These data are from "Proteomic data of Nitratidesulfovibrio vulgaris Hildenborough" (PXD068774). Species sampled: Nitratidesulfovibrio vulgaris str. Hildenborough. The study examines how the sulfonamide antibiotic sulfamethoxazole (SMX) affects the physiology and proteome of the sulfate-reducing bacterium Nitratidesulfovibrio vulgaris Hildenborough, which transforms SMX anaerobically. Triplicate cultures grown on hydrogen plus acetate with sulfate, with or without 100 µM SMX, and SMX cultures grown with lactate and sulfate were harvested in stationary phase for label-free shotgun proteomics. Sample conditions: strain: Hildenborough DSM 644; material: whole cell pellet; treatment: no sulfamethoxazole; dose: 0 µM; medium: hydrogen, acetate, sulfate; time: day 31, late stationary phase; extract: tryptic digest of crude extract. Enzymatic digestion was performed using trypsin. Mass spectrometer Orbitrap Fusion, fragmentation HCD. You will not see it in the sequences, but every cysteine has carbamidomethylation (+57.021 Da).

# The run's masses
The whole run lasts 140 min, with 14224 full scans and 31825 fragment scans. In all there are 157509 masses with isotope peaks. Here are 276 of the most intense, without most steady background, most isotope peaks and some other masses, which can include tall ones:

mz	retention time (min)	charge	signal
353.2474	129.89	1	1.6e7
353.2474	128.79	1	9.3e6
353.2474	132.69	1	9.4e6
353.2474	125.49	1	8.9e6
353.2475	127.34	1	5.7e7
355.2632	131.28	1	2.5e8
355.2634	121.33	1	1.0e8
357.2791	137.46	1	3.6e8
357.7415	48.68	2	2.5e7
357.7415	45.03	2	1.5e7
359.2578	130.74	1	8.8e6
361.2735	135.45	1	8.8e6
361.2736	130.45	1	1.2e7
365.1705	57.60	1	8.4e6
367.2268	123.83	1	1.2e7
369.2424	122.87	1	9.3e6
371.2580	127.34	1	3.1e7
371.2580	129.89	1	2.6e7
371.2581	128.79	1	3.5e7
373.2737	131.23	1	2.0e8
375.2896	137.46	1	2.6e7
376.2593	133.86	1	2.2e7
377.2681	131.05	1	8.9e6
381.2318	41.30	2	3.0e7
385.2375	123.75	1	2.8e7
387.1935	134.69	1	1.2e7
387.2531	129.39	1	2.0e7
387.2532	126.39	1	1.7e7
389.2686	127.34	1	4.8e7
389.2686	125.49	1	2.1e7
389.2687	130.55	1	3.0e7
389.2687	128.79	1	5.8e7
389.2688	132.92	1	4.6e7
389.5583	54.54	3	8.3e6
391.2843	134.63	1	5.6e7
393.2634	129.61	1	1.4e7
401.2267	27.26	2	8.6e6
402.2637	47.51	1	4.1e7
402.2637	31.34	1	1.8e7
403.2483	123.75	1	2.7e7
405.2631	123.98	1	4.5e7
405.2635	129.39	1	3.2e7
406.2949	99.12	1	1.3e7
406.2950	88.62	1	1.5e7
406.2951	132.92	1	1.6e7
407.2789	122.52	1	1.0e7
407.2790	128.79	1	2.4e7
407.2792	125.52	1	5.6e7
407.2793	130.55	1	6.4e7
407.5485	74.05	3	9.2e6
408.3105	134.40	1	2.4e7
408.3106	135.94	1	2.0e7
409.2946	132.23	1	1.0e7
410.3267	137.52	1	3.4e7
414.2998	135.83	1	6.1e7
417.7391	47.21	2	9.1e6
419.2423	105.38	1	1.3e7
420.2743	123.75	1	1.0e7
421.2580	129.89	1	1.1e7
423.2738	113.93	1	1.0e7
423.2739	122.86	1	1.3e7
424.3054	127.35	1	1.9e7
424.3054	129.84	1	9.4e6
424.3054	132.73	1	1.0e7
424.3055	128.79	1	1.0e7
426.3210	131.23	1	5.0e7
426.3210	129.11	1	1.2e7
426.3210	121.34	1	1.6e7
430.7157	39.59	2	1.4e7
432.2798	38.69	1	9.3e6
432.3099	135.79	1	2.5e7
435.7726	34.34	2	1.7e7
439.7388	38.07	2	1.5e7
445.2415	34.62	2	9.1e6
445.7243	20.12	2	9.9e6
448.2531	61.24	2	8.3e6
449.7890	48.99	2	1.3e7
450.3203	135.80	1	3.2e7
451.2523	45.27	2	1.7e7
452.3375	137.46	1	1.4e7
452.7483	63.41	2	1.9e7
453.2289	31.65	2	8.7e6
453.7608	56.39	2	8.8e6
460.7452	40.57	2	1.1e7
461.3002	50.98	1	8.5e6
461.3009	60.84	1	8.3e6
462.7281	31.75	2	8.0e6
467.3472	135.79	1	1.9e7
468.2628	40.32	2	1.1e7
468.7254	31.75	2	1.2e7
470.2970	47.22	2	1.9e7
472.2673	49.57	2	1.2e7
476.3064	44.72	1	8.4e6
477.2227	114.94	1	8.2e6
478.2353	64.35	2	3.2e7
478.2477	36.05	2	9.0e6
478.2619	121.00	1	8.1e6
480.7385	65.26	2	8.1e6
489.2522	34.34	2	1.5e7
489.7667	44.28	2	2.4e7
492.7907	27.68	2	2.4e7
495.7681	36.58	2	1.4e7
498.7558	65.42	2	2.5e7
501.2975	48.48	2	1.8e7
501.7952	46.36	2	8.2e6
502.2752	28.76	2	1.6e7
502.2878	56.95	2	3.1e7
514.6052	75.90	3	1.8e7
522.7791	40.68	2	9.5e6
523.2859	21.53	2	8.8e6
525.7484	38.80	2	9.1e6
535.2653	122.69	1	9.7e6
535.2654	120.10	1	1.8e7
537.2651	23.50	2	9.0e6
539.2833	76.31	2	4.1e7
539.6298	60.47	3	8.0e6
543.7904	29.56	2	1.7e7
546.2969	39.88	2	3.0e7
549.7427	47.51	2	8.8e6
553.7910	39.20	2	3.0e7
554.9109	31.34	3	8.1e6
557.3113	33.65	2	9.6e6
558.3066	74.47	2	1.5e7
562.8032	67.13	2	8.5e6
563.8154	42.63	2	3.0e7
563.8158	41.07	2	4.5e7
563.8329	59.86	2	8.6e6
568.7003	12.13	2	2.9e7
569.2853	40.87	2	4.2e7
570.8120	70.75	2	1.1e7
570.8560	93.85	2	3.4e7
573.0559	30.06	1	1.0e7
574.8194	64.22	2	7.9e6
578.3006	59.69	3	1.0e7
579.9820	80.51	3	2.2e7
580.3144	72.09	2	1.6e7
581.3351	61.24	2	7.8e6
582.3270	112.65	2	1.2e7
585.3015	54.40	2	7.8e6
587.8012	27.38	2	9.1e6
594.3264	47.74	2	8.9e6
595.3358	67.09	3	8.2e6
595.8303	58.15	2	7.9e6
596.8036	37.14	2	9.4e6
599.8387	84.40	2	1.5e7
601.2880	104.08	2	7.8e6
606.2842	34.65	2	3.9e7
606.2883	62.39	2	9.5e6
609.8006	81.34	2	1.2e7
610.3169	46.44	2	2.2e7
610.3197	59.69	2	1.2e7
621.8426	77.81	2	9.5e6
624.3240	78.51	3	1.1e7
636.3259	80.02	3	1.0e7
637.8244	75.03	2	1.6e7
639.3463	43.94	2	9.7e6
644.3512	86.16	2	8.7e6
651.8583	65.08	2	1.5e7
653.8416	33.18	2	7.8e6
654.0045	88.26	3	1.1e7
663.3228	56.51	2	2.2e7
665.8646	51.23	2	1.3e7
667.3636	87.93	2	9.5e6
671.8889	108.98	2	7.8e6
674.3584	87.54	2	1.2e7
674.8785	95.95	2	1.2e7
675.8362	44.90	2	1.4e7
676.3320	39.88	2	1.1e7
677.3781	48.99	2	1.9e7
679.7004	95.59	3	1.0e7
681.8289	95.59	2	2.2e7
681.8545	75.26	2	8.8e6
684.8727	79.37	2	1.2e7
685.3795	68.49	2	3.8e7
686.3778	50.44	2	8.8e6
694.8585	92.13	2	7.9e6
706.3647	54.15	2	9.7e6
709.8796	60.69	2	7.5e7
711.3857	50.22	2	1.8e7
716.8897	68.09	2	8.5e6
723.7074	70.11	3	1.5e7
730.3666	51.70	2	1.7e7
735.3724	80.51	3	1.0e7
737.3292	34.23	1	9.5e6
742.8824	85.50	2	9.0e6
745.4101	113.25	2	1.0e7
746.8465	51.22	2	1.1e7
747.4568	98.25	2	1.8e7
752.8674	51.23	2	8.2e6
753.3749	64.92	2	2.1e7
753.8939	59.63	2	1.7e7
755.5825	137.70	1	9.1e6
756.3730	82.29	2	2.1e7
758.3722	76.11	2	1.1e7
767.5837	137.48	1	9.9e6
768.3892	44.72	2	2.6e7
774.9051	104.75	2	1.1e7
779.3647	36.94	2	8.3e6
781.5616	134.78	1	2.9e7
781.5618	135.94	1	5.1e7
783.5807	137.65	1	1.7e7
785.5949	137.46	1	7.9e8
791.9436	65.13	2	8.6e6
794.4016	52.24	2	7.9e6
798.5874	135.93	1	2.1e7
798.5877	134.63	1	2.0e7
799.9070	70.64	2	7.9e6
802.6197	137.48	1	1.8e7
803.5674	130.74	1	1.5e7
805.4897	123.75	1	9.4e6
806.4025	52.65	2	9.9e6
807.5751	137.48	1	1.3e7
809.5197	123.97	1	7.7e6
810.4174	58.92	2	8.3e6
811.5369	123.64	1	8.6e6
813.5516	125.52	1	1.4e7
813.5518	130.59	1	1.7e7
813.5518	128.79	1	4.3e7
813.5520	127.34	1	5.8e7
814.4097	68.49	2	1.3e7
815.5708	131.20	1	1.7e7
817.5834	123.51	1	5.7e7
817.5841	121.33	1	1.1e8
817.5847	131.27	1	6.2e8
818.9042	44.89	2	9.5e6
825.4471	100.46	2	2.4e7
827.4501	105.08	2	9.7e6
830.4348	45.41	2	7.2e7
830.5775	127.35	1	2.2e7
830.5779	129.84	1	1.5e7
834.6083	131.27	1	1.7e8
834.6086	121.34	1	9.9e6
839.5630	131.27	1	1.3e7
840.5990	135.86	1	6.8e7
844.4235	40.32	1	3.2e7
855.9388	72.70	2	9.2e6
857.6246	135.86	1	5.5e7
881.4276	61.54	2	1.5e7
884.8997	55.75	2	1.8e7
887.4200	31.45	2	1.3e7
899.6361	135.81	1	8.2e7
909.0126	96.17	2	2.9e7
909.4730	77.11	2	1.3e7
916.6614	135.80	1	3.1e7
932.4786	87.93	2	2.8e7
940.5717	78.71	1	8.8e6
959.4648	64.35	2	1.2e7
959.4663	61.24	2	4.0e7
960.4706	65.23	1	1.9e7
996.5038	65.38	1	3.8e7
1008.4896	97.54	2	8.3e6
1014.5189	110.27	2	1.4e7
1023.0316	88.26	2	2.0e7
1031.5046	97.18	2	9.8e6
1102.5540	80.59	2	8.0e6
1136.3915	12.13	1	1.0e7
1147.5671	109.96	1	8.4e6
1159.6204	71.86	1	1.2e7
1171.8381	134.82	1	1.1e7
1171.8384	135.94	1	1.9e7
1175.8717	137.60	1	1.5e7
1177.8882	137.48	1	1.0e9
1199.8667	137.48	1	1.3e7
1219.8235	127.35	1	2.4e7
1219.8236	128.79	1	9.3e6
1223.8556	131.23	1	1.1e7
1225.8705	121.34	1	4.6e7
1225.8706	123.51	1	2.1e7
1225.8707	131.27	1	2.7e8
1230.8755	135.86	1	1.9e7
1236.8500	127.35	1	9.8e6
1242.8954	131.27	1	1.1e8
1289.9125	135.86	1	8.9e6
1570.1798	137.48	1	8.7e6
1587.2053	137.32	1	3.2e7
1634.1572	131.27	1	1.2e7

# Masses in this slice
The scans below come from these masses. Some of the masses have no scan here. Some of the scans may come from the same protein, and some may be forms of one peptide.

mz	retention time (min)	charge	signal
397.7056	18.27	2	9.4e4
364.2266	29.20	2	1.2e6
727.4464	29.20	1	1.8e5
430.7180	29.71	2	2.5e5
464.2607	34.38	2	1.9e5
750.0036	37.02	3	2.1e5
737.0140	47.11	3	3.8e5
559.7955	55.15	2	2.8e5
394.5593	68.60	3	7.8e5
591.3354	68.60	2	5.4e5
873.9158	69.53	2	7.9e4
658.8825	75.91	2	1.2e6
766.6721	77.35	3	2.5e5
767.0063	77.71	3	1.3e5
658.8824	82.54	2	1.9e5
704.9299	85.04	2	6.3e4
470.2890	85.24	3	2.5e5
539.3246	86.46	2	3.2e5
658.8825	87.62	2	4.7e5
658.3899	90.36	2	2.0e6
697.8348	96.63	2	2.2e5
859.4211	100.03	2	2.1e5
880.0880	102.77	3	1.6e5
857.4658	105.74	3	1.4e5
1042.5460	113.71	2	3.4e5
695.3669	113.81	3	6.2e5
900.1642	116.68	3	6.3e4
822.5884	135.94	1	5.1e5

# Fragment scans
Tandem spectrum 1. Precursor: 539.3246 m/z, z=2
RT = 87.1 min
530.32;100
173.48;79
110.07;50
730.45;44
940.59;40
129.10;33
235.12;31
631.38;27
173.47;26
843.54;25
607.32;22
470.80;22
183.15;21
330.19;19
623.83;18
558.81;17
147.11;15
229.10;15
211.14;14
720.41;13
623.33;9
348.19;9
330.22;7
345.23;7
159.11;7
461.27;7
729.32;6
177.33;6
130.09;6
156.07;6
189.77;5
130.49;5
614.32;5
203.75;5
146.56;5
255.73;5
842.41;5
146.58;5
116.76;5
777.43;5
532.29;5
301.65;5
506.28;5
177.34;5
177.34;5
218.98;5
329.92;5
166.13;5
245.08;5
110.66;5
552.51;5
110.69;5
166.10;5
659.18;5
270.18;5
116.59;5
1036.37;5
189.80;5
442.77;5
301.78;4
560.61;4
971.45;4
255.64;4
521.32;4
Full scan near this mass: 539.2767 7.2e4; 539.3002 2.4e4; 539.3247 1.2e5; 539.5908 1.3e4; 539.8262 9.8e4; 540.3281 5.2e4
Candidates, best first:
- HPLVGIIGGSK	99%
Protein: Phosphoglycerate kinase (pgk, P62412)
Ion assignments:
  110.07 immonium H
  129.10 y1-H2O
  130.09 y1-NH3
  147.11 y1
  183.15 int. PL-CO
  211.14 int. PL
  235.12 b2
  270.18 int. LVG
  330.19 b3-H2O
  348.19 y4
  461.27 y5
  470.80 y10²⁺
  530.32 p-H2O²⁺
  631.38 y7
  843.54 y9
  940.59 y10

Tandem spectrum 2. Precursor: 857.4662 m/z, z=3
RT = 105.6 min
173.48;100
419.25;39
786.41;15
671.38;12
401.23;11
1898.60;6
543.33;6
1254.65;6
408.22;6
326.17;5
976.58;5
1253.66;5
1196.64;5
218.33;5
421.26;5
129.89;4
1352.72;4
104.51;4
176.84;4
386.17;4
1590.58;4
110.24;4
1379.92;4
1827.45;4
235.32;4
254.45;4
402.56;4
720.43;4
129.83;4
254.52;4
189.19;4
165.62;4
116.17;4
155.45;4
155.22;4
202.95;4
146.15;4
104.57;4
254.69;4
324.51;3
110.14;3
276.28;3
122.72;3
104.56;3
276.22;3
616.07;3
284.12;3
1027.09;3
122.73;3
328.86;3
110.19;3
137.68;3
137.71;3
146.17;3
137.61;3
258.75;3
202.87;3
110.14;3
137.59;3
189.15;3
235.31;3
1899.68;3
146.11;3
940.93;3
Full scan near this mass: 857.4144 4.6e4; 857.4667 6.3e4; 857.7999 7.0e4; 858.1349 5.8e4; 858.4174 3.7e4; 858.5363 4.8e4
Candidates, best first:
- AAGGEIPVPLDVVVGPELADGAPATVR	90%
Protein: Phosphoglycerate kinase (pgk, P62412)
Ion assignments:
  386.17 b5
  543.33 y5
  671.38 y7
  786.41 y8
  1196.64 y12
  1253.66 y13
  1254.65 y13 iso1
  1352.72 y14

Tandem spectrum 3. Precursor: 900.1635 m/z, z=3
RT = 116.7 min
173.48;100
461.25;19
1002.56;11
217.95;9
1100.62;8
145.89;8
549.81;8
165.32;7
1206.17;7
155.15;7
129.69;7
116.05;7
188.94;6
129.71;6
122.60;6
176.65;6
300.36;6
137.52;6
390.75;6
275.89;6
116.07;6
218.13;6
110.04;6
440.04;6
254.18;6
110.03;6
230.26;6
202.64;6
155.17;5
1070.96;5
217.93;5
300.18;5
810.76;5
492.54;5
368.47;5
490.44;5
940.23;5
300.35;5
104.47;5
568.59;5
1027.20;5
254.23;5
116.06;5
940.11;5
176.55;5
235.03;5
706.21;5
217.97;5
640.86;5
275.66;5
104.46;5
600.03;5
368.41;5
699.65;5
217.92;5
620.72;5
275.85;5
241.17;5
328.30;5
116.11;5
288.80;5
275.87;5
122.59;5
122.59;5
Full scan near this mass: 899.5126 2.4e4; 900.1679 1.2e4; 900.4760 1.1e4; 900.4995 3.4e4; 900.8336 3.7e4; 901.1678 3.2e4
Candidates, best first:
- AAGGEIPVPLDVVVGPELADGAPATVRK	55%
Protein: Phosphoglycerate kinase (pgk, P62412), if the peptide is right
Ion assignments:
  549.81 y11²⁺
  1002.56 y20²⁺
  1100.62 y22²⁺

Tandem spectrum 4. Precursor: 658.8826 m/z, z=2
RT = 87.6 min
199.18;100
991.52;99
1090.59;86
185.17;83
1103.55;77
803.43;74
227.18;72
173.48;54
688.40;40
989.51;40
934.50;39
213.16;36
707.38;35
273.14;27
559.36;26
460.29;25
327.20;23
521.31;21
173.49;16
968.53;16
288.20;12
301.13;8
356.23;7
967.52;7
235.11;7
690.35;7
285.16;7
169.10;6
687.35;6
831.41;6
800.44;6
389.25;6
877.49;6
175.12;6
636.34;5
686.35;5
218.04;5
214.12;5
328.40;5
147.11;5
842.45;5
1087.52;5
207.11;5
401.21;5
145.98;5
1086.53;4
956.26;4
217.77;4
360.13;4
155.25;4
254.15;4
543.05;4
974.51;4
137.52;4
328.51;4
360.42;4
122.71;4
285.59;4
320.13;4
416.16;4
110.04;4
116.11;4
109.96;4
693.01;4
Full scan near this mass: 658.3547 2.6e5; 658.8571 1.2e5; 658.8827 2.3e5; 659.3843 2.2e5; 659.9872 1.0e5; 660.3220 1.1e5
Candidates, best first:
- LIVGGGIAN(+0.98)NFIK	95%
Protein: Phosphoglycerate kinase (pgk, P62412)
Ion assignments:
  147.11 y1
  185.17 int. IV-CO
  199.18 a2
  213.16 int. IV
  214.12 int. VGG
  227.18 b2
  285.16 int. GGGI
  327.20 int. IVGG
  521.31 y4
  636.34 y5
  690.35 y6-NH3
  707.38 y6
  803.43 y7-NH3
  877.49 y8
  934.50 y9
  991.52 y10
  1090.59 y11

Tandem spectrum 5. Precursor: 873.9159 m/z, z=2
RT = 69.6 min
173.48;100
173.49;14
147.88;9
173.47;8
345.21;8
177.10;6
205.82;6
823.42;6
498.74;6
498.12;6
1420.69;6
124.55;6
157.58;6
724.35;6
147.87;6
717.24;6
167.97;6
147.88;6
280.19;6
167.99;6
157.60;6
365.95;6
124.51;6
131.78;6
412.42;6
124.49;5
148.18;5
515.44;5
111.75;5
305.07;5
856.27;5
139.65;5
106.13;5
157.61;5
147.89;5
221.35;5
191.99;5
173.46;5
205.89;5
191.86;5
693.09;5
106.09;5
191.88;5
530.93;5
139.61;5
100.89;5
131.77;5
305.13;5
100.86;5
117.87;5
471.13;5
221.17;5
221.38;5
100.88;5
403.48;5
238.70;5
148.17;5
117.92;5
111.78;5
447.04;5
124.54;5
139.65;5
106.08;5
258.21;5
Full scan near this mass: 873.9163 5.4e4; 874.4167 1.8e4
Candidates, best first: no confident match

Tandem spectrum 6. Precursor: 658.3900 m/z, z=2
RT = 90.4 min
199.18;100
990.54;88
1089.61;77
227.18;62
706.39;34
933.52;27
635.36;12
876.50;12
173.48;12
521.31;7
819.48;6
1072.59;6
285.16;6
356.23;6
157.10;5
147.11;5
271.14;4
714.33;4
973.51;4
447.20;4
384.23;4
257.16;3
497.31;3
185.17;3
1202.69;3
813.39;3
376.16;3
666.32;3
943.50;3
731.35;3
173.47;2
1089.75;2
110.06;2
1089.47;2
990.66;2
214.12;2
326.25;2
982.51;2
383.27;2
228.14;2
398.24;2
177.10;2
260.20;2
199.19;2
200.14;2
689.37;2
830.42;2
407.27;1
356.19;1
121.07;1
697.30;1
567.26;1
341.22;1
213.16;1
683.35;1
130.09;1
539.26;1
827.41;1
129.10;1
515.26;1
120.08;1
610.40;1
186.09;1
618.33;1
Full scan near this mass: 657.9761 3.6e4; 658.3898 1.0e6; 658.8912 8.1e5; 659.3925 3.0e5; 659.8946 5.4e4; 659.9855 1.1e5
Compared with scan 4, the neutral mass is about 0.99 Da lighter. Shared peaks include scan 4's b2, y1 and y4. Moved by the same mass: that scan's y5 to 635.36, y6 to 706.39, y8 to 876.50, y9 to 933.52, y10 to 990.54.
Candidates, best first:
- LIVGGGIANNFIK	99%
Protein: Phosphoglycerate kinase (pgk, P62412)
Ion assignments:
  120.08 immonium F
  129.10 y1-H2O
  130.09 y1-NH3
  147.11 y1
  157.10 int. VG
  185.17 int. IV-CO
  186.09 int. AN
  199.18 a2
  213.16 int. IV
  214.12 int. VGG
  227.18 b2
  228.14 int. GGI
  260.20 y2
  271.14 int. VGGG
  285.16 int. GGGI
  326.25 b3
  356.19 int. GIAN
  376.16 int. NNF
  383.27 b4
  407.27 y3
  447.20 int. ANNF
  497.31 b6
  521.31 y4
  610.40 b7
  618.33 y5-NH3
  635.36 y5
  689.37 y6-NH3
  706.39 y6
  819.48 y7
  876.50 y8
  933.52 y9
  973.51 y10-NH3
  990.54 y10
  1072.59 y11-NH3
  1089.61 y11
  1202.69 y12

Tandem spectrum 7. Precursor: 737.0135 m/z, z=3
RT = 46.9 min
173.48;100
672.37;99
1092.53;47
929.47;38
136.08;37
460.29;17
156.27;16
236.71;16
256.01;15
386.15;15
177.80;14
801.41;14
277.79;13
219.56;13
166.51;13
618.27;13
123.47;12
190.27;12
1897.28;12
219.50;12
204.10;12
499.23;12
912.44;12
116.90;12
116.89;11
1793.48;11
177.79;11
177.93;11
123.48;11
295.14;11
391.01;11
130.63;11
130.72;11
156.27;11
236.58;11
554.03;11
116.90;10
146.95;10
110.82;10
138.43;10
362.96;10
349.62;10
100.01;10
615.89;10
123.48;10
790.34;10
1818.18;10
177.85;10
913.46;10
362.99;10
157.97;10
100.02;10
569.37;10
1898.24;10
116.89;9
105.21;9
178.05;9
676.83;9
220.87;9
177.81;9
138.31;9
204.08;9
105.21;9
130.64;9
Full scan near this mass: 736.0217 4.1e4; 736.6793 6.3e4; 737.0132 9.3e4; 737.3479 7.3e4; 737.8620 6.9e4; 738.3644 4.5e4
Candidates, best first: no reliable match
Several fragments fit a peptide of similar m/z: GTTEQTPCQIYQEPDLATR, 3+, precursor 736.68. Ions: y4 460.29, b6 618.27, y6 672.37, y7 801.41, y8 929.47, y9 1092.53

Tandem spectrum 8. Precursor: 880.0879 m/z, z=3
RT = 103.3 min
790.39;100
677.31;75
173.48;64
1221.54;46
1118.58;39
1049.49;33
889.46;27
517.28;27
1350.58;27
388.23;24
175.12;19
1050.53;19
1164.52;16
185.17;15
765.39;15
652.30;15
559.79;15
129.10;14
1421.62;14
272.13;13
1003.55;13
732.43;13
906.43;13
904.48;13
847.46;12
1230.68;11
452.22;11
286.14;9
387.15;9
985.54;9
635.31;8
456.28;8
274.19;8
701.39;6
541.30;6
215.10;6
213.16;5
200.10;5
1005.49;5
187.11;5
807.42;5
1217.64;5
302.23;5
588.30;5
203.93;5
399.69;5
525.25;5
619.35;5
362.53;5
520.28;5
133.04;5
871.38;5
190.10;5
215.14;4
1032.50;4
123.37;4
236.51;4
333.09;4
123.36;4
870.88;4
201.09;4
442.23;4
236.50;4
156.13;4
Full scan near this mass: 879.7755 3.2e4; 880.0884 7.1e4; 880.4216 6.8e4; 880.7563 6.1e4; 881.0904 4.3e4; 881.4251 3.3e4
Candidates, best first:
- LVKDYIDGVDVAEGDCVLCENVR	99%
Protein: Phosphoglycerate kinase (pgk, P62412)
Ion assignments:
  133.04 immonium C(cam)
  175.12 y1
  185.17 a2
  187.11 int. VD-CO
  201.09 int. AE
  213.16 b2
  215.10 int. VD
  272.13 int. DGV
  274.19 y2
  286.14 int. IDG
  333.09 int. GDC
  387.15 int. DGVD
  388.23 y3
  456.28 b4
  517.28 y4
  520.28 int. KDYI
  525.25 y8²⁺
  559.79 b10²⁺
  619.35 b5
  677.31 y5
  732.43 b6
  790.39 y6
  847.46 b7
  889.46 y7
  904.48 b8
  985.54 b9-H2O
  1003.55 b9
  1049.49 y8
  1118.58 b10
  1164.52 y9
  1217.64 b11
  1221.54 y10
  1350.58 y11
  1421.62 y12

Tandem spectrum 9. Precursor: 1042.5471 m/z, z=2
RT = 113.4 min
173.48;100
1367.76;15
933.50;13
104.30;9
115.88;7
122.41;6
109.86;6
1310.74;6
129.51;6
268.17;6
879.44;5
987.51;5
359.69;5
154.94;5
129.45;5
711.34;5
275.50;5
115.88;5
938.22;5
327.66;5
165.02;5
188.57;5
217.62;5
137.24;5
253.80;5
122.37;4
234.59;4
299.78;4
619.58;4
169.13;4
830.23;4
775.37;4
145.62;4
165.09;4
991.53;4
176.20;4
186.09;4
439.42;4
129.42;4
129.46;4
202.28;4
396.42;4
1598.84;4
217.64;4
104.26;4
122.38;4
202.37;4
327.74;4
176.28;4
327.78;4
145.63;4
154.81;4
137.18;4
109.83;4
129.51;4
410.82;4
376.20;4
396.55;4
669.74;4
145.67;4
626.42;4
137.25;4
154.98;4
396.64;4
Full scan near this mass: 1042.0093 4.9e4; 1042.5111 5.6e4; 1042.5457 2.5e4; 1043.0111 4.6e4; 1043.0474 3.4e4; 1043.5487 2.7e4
Candidates, best first:
- FAPVACAGPLLAAELDALER	90%
Protein: Phosphoglycerate kinase (pgk, P62412)
Ion assignments:
  933.50 y18²⁺
  987.51 y9
  1310.74 y12
  1367.76 y13
  1598.84 y15

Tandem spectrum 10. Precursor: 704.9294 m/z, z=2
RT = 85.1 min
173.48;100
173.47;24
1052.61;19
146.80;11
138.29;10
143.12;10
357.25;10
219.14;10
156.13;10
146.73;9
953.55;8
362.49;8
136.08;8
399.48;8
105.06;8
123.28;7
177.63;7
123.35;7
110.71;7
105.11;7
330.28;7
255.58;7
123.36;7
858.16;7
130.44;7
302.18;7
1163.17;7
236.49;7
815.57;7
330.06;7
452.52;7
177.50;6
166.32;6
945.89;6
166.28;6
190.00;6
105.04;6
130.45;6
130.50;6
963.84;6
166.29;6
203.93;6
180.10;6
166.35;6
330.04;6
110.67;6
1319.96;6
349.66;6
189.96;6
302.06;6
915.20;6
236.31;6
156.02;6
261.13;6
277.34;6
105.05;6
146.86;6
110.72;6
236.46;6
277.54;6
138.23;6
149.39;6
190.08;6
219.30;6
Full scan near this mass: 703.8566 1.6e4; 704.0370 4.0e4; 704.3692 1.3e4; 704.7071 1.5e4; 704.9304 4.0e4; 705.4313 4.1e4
Candidates, best first:
- VLLREDLNVPLK	60%
Protein: Phosphoglycerate kinase (pgk, P62412), if the peptide is right
Ion assignments:
  357.25 y3
  953.55 b8
  1052.61 b9

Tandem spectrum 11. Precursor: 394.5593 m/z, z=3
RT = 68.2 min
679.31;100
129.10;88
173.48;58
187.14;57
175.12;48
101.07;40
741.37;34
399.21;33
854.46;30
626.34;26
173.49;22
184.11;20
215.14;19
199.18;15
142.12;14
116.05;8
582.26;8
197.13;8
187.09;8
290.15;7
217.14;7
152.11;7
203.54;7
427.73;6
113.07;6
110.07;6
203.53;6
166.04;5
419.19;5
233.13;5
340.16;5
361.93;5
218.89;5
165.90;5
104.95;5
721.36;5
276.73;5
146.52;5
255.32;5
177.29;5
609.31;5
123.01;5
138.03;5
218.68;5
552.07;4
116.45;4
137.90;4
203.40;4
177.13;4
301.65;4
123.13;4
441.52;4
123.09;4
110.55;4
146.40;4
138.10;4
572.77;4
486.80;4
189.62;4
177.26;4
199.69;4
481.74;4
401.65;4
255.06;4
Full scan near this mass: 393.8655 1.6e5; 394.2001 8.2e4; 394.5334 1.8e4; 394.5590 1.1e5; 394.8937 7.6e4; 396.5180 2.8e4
Candidates, best first:
- LTLLDNLSHR	99%
Protein: Phosphoglycerate kinase (pgk, P62412)
Ion assignments:
  110.07 immonium H
  175.12 y1
  187.14 a2
  197.13 b2-H2O
  215.14 b2
  399.21 y3
  427.73 y7²⁺
  609.31 y5-NH3
  626.34 y5
  741.37 y6
  854.46 y7

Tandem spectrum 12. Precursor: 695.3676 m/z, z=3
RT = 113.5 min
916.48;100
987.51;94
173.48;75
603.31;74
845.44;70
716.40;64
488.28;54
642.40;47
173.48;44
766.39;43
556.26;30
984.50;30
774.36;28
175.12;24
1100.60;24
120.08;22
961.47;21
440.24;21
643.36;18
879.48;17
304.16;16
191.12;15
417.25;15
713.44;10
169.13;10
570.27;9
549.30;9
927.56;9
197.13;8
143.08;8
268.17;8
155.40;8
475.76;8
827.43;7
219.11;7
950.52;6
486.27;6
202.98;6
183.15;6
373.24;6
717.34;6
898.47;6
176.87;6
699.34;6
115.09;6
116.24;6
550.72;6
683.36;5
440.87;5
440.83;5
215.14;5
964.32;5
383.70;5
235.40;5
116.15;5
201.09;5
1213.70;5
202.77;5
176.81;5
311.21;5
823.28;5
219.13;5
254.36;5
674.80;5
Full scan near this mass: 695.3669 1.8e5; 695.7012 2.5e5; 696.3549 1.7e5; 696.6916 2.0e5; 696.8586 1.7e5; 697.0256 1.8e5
Candidates, best first:
- FAPVACAGPLLAAELDALER	99%
Protein: Phosphoglycerate kinase (pgk, P62412)
Ion assignments:
  115.09 int. AA-CO
  120.08 immonium F
  143.08 int. AA
  169.13 int. PV-CO
  175.12 y1
  191.12 a2
  197.13 int. PV
  201.09 int. AE
  219.11 b2
  268.17 int. APV
  304.16 y2
  417.25 y3
  486.27 b5
  488.28 y4
  556.26 int. PVACAG
  603.31 y5
  699.34 b7-H2O
  716.40 y6
  717.34 b7
  774.36 b8
  827.43 y7-H2O
  845.44 y7
  898.47 y8-H2O
  916.48 y8
  984.50 b10
  987.51 y9
  1100.60 y10
  1213.70 y11

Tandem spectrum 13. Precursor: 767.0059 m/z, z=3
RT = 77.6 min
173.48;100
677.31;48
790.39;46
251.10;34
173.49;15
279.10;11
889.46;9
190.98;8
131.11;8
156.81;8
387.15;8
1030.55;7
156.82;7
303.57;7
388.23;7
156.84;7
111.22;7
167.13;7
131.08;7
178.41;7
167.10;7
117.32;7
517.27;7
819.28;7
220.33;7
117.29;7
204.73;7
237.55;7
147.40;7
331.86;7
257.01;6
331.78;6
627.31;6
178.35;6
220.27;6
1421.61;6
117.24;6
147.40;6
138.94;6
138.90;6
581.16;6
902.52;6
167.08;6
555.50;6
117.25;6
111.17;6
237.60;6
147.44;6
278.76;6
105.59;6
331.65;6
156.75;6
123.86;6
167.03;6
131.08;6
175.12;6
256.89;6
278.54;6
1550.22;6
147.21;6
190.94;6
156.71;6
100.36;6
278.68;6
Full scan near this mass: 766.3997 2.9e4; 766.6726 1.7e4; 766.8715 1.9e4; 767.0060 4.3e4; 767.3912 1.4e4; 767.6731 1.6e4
Candidates, best first:
- DYIDGVDVAEGDCVLCENVR isolated at M+1	90%
Protein: Phosphoglycerate kinase (pgk, P62412)
Ion assignments:
  175.12 y1
  251.10 a2
  279.10 b2
  387.15 int. DGVD
  388.23 y3
  517.27 y4
  677.31 y5
  790.39 y6
  889.46 y7
  1421.61 y12

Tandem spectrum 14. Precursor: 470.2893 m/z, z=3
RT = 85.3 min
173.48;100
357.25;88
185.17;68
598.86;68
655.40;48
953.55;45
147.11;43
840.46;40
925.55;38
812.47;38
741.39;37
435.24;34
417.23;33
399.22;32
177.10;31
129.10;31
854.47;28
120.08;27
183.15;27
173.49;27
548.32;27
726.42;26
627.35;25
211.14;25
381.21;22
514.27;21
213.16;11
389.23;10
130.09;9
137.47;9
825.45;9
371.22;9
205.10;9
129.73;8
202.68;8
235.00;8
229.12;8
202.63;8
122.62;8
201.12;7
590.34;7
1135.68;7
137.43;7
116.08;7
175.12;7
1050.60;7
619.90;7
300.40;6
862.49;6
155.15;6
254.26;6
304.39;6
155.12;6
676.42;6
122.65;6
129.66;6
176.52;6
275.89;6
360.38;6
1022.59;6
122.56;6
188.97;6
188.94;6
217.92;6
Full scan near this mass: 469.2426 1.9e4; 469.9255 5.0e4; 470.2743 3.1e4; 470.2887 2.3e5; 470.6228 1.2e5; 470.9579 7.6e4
Candidates, best first:
- VLLREDLNVPLK	98%
Protein: Phosphoglycerate kinase (pgk, P62412)
Ion assignments:
  129.10 y1-H2O
  130.09 y1-NH3
  147.11 y1
  185.17 a2
  213.16 b2
  357.25 y3
  514.27 int. LRED
  590.34 y10-NH3²⁺
  598.86 y10²⁺
  655.40 y11²⁺
  726.42 b6
  925.55 a8
  953.55 b8

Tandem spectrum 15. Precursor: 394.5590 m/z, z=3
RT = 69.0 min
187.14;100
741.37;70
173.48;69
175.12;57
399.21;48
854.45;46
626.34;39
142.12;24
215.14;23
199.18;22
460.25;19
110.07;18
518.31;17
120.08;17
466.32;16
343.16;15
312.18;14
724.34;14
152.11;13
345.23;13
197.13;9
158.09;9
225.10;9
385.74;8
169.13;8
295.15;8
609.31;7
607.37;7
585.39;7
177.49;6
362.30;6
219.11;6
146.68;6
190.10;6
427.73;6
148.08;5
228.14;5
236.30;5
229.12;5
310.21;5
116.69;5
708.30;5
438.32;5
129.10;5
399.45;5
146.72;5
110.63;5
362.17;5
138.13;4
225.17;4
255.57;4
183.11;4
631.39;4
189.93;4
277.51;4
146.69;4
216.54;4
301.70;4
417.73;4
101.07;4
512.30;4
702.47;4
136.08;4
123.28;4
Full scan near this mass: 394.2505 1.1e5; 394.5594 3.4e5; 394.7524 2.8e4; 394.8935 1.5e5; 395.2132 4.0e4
The same precursor as scan 11. The peaks in common include scan 11's b2, y1, y3, y5, y6, y7 and y7²⁺.
Candidates, best first:
- LTLLDNLSHR	99%
Protein: Phosphoglycerate kinase (pgk, P62412)
Ion assignments:
  110.07 immonium H
  158.09 y1-NH3
  175.12 y1
  187.14 a2
  197.13 b2-H2O
  215.14 b2
  225.10 int. SH
  228.14 int. NL
  229.12 int. LD
  295.15 y2-NH3
  310.21 b3-H2O
  312.18 y2
  343.16 int. LDN
  399.21 y3
  427.73 y7²⁺
  512.30 y4
  609.31 y5-NH3
  626.34 y5
  724.34 y6-NH3
  741.37 y6
  854.45 y7

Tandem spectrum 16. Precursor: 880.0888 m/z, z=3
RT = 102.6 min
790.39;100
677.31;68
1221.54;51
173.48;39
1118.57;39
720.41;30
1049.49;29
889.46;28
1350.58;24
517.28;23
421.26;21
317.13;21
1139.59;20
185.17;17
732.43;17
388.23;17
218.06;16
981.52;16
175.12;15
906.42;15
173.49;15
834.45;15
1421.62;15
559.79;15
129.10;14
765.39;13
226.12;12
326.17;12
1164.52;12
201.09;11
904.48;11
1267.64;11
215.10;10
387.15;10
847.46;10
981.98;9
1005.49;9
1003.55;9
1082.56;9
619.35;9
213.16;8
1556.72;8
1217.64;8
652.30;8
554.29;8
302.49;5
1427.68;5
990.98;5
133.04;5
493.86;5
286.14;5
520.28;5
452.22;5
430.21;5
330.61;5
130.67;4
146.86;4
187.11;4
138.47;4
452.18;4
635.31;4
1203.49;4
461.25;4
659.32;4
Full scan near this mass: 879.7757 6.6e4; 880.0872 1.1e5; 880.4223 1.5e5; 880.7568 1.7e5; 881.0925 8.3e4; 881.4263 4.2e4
The same precursor as scan 8. The peaks in common include that scan's y5, y6, y7, y8, y9, y10, y11 and y12.
Candidates, best first:
- LVKDYIDGVDVAEGDCVLCENVR	99%
Protein: Phosphoglycerate kinase (pgk, P62412)
Ion assignments:
  133.04 immonium C(cam)
  175.12 y1
  185.17 a2
  187.11 int. VD-CO
  201.09 int. AE
  213.16 b2
  215.10 int. VD
  286.14 int. IDG
  387.15 int. DGVD
  388.23 y3
  517.28 y4
  520.28 int. KDYI
  559.79 b10²⁺
  619.35 b5
  677.31 y5
  732.43 b6
  790.39 y6
  847.46 b7
  889.46 y7
  904.48 b8
  1003.55 b9
  1049.49 y8
  1118.57 b10
  1164.52 y9
  1217.64 b11
  1221.54 y10
  1350.58 y11
  1421.62 y12

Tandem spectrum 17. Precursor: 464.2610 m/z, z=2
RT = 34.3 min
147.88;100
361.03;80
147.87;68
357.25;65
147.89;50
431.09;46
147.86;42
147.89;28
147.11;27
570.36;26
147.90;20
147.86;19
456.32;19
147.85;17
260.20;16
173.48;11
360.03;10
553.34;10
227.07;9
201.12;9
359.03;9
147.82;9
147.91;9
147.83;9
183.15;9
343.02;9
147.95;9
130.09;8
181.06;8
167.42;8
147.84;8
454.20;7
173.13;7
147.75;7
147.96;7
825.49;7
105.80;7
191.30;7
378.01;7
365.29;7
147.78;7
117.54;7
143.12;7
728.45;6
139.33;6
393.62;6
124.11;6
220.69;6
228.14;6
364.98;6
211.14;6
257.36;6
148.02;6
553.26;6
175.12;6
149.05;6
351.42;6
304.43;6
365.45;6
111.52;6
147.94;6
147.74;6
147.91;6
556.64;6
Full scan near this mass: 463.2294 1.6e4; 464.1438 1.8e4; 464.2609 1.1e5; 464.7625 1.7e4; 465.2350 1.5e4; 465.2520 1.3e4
Candidates, best first:
- EDLNVPLK	99%
Protein: Phosphoglycerate kinase (pgk, P62412)
Ion assignments:
  130.09 y1-NH3
  147.11 y1
  227.07 b2-H2O
  260.20 y2
  357.25 y3
  454.20 b4-H2O
  456.32 y4
  553.26 b5-H2O
  553.34 y5-NH3
  570.36 y5

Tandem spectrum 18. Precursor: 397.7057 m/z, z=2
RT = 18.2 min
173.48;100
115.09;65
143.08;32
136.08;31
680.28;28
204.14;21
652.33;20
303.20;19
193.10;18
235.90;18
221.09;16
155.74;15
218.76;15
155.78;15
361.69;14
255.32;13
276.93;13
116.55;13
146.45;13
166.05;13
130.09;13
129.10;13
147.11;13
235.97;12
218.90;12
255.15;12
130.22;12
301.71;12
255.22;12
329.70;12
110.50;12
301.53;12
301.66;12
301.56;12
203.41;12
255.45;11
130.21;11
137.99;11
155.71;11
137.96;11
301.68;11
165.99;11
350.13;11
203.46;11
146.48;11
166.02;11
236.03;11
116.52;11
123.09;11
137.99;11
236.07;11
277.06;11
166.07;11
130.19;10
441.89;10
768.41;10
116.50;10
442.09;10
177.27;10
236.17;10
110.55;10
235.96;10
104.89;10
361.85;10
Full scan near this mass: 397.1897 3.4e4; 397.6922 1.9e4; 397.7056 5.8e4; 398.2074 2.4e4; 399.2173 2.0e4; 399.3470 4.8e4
Candidates, best first:
- AAGYEVGK	98%
Protein: Phosphoglycerate kinase (pgk, P62412)
Ion assignments:
  115.09 a2
  129.10 y1-H2O
  130.09 y1-NH3
  136.08 immonium Y
  143.08 b2
  147.11 y1
  204.14 y2
  303.20 y3
  350.13 int. GYE
  652.33 y6

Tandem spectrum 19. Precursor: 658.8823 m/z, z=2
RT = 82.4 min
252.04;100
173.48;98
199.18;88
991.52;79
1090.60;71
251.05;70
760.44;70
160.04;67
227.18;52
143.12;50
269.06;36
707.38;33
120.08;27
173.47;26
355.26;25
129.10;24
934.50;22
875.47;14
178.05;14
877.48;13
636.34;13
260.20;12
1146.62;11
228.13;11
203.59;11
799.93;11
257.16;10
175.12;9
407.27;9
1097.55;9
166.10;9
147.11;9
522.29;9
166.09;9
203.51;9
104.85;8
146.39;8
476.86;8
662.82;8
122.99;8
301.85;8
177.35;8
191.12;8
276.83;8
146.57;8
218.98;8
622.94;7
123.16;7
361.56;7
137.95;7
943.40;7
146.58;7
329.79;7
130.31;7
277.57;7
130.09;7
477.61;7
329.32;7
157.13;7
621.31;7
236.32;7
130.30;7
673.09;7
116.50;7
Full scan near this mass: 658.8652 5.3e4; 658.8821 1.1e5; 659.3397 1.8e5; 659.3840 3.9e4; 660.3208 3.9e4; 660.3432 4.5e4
Same precursor as scan 4, but 5 min earlier. A modification may sit on another residue here, which would move the fragments between the two sites. Recurring here: scan 4's b2, y1, y5, y6, y8, y9, y10 and y11.
Candidates, best first:
- LIVGGGIANN(+0.98)FIK	90%
- LIVGGGIAN(+0.98)NFIK	5%
Protein: Phosphoglycerate kinase (pgk, P62412)
Ion assignments, taking the likeliest candidate:
  120.08 immonium F
  129.10 y1-H2O
  130.09 y1-NH3
  147.11 y1
  199.18 a2
  227.18 b2
  228.13 int. GGI
  260.20 y2
  407.27 y3
  522.29 y4
  636.34 y5
  707.38 y6
  877.48 y8
  934.50 y9
  991.52 y10
  1090.60 y11

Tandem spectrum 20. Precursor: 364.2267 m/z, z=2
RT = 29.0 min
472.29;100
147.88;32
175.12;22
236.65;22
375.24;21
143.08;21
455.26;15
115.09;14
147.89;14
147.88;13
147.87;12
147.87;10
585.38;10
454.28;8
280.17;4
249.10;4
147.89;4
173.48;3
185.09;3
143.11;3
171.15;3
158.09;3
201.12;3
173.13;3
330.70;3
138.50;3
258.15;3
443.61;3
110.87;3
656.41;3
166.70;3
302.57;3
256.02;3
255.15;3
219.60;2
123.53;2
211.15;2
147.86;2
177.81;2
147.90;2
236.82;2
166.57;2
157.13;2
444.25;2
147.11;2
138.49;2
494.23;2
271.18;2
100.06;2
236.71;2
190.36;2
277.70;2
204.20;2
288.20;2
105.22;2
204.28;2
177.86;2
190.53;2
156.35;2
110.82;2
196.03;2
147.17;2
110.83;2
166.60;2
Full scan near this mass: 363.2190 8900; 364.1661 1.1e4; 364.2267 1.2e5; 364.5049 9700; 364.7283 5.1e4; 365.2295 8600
Candidates, best first:
- AALPSIR	99%
Protein: Phosphoglycerate kinase (pgk, P62412)
Ion assignments:
  115.09 a2
  143.08 b2
  158.09 y1-NH3
  173.13 int. SI-CO
  175.12 y1
  185.09 int. PS
  201.12 int. SI
  211.15 int. LP
  236.65 y4²⁺
  271.18 y2-NH3
  288.20 y2
  375.24 y3
  454.28 y4-H2O
  455.26 y4-NH3
  472.29 y4
  585.38 y5
  656.41 y6

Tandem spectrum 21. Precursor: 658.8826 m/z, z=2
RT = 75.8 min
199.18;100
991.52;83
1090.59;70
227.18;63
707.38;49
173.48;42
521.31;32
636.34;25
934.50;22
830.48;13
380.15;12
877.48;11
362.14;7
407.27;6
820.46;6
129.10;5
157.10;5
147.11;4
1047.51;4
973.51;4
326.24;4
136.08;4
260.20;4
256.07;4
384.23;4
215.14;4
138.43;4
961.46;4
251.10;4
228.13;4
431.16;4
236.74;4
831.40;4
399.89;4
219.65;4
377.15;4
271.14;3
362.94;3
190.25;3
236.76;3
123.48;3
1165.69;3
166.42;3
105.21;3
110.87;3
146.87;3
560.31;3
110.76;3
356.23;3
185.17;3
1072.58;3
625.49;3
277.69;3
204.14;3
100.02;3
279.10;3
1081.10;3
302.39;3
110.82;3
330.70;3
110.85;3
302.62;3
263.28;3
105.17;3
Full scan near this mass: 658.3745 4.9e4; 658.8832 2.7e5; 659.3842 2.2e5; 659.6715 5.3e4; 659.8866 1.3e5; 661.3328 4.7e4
The same precursor as scan 4, but 12 min earlier. Recurring here: that scan's y1, y4, y5, y6, y8, y9, y10 and y11.
Candidates, best first:
- LIVGGGIAN(+0.98)NFIK	98%
Protein: Phosphoglycerate kinase (pgk, P62412)
Ion assignments:
  129.10 y1-H2O
  147.11 y1
  157.10 int. VG
  199.18 a2
  227.18 b2
  228.13 int. GGI
  260.20 y2
  271.14 int. VGGG
  326.24 b3
  377.15 int. N(+0.98)NF
  407.27 y3
  521.31 y4
  636.34 y5
  707.38 y6
  820.46 y7
  877.48 y8
  934.50 y9
  991.52 y10
  1090.59 y11

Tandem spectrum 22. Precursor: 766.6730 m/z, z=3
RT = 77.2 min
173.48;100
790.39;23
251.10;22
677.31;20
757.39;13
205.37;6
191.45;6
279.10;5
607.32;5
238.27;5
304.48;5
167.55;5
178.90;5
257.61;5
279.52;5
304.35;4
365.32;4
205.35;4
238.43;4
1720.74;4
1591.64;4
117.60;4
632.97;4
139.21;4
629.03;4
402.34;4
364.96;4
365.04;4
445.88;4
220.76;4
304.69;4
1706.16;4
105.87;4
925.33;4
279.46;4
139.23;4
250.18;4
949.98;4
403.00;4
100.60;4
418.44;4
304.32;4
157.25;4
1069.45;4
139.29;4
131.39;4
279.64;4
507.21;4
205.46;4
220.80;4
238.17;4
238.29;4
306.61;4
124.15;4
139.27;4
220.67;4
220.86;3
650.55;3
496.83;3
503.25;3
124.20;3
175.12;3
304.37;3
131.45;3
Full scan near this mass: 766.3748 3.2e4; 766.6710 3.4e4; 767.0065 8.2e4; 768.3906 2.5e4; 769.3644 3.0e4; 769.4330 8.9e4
Relative to scan 8, this peptide measures about 340.24 Da lighter. Recurring here: scan 8's y1, y5 and y6. Shifted by that mass: scan 8's b5 to 279.10 (b2 here), b7 to 507.21 (b4 here).
Candidates, best first:
- DYIDGVDVAEGDCVLCENVR	90%
Protein: Phosphoglycerate kinase (pgk, P62412)
Ion assignments:
  175.12 y1
  251.10 a2
  279.10 b2
  507.21 b4
  677.31 y5
  790.39 y6

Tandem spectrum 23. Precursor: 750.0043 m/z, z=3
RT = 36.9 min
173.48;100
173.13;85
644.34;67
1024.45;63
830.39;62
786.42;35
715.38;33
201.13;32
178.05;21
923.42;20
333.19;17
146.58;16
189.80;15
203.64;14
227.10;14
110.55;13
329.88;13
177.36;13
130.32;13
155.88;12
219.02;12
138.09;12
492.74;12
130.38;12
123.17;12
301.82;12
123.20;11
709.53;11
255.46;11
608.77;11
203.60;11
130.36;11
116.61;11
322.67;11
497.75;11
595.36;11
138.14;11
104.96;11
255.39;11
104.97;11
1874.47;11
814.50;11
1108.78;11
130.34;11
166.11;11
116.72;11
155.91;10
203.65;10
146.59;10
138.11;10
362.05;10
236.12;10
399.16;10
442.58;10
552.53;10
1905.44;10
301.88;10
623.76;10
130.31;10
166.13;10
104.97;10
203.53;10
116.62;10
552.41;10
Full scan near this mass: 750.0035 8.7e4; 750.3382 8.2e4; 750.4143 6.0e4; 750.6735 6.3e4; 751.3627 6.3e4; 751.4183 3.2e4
Candidates, best first: no confident match

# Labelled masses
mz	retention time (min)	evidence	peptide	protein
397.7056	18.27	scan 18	AAGYEVGK	pgk
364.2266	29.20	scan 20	AALPSIR	pgk
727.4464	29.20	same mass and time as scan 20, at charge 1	AALPSIR	pgk
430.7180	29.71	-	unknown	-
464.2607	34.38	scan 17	EDLNVPLK	pgk
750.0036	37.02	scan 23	unknown	-
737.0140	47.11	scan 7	unknown	-
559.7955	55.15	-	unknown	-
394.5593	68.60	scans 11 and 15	LTLLDNLSHR	pgk
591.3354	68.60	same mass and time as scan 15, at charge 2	LTLLDNLSHR	pgk
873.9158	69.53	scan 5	unknown	-
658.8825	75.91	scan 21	LIVGGGIAN(+0.98)NFIK	pgk
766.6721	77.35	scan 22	DYIDGVDVAEGDCVLCENVR	pgk
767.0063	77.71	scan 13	DYIDGVDVAEGDCVLCENVR isolated at M+1	pgk
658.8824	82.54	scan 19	LIVGGGIANN(+0.98)FIK (site uncertain)	pgk
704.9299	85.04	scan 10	VLLREDLNVPLK (uncertain)	pgk, if the peptide is right
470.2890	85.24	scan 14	VLLREDLNVPLK	pgk
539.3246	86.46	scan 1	HPLVGIIGGSK	pgk
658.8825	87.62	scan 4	LIVGGGIAN(+0.98)NFIK	pgk
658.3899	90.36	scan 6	LIVGGGIANNFIK	pgk
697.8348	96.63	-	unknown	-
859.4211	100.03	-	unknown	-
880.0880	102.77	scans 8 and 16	LVKDYIDGVDVAEGDCVLCENVR	pgk
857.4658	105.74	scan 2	AAGGEIPVPLDVVVGPELADGAPATVR	pgk
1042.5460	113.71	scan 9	FAPVACAGPLLAAELDALER	pgk
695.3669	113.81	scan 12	FAPVACAGPLLAAELDALER	pgk
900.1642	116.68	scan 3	AAGGEIPVPLDVVVGPELADGAPATVRK (uncertain)	pgk, if the peptide is right
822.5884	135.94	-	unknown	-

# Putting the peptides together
- Scans 1, 2, 4, 6, 8, 9, 11, 12, 13, 14, 15, 16, 17, 18, 19, 20, 21 and 22: 11 peptides of Phosphoglycerate kinase (pgk, P62412). These scans cover residues 16-27, 39-45, 91-113, 157-176, 183-193, 198-207, 211-231 and 251-277 of its 393 residues. Scans 3 and 10 may belong here too.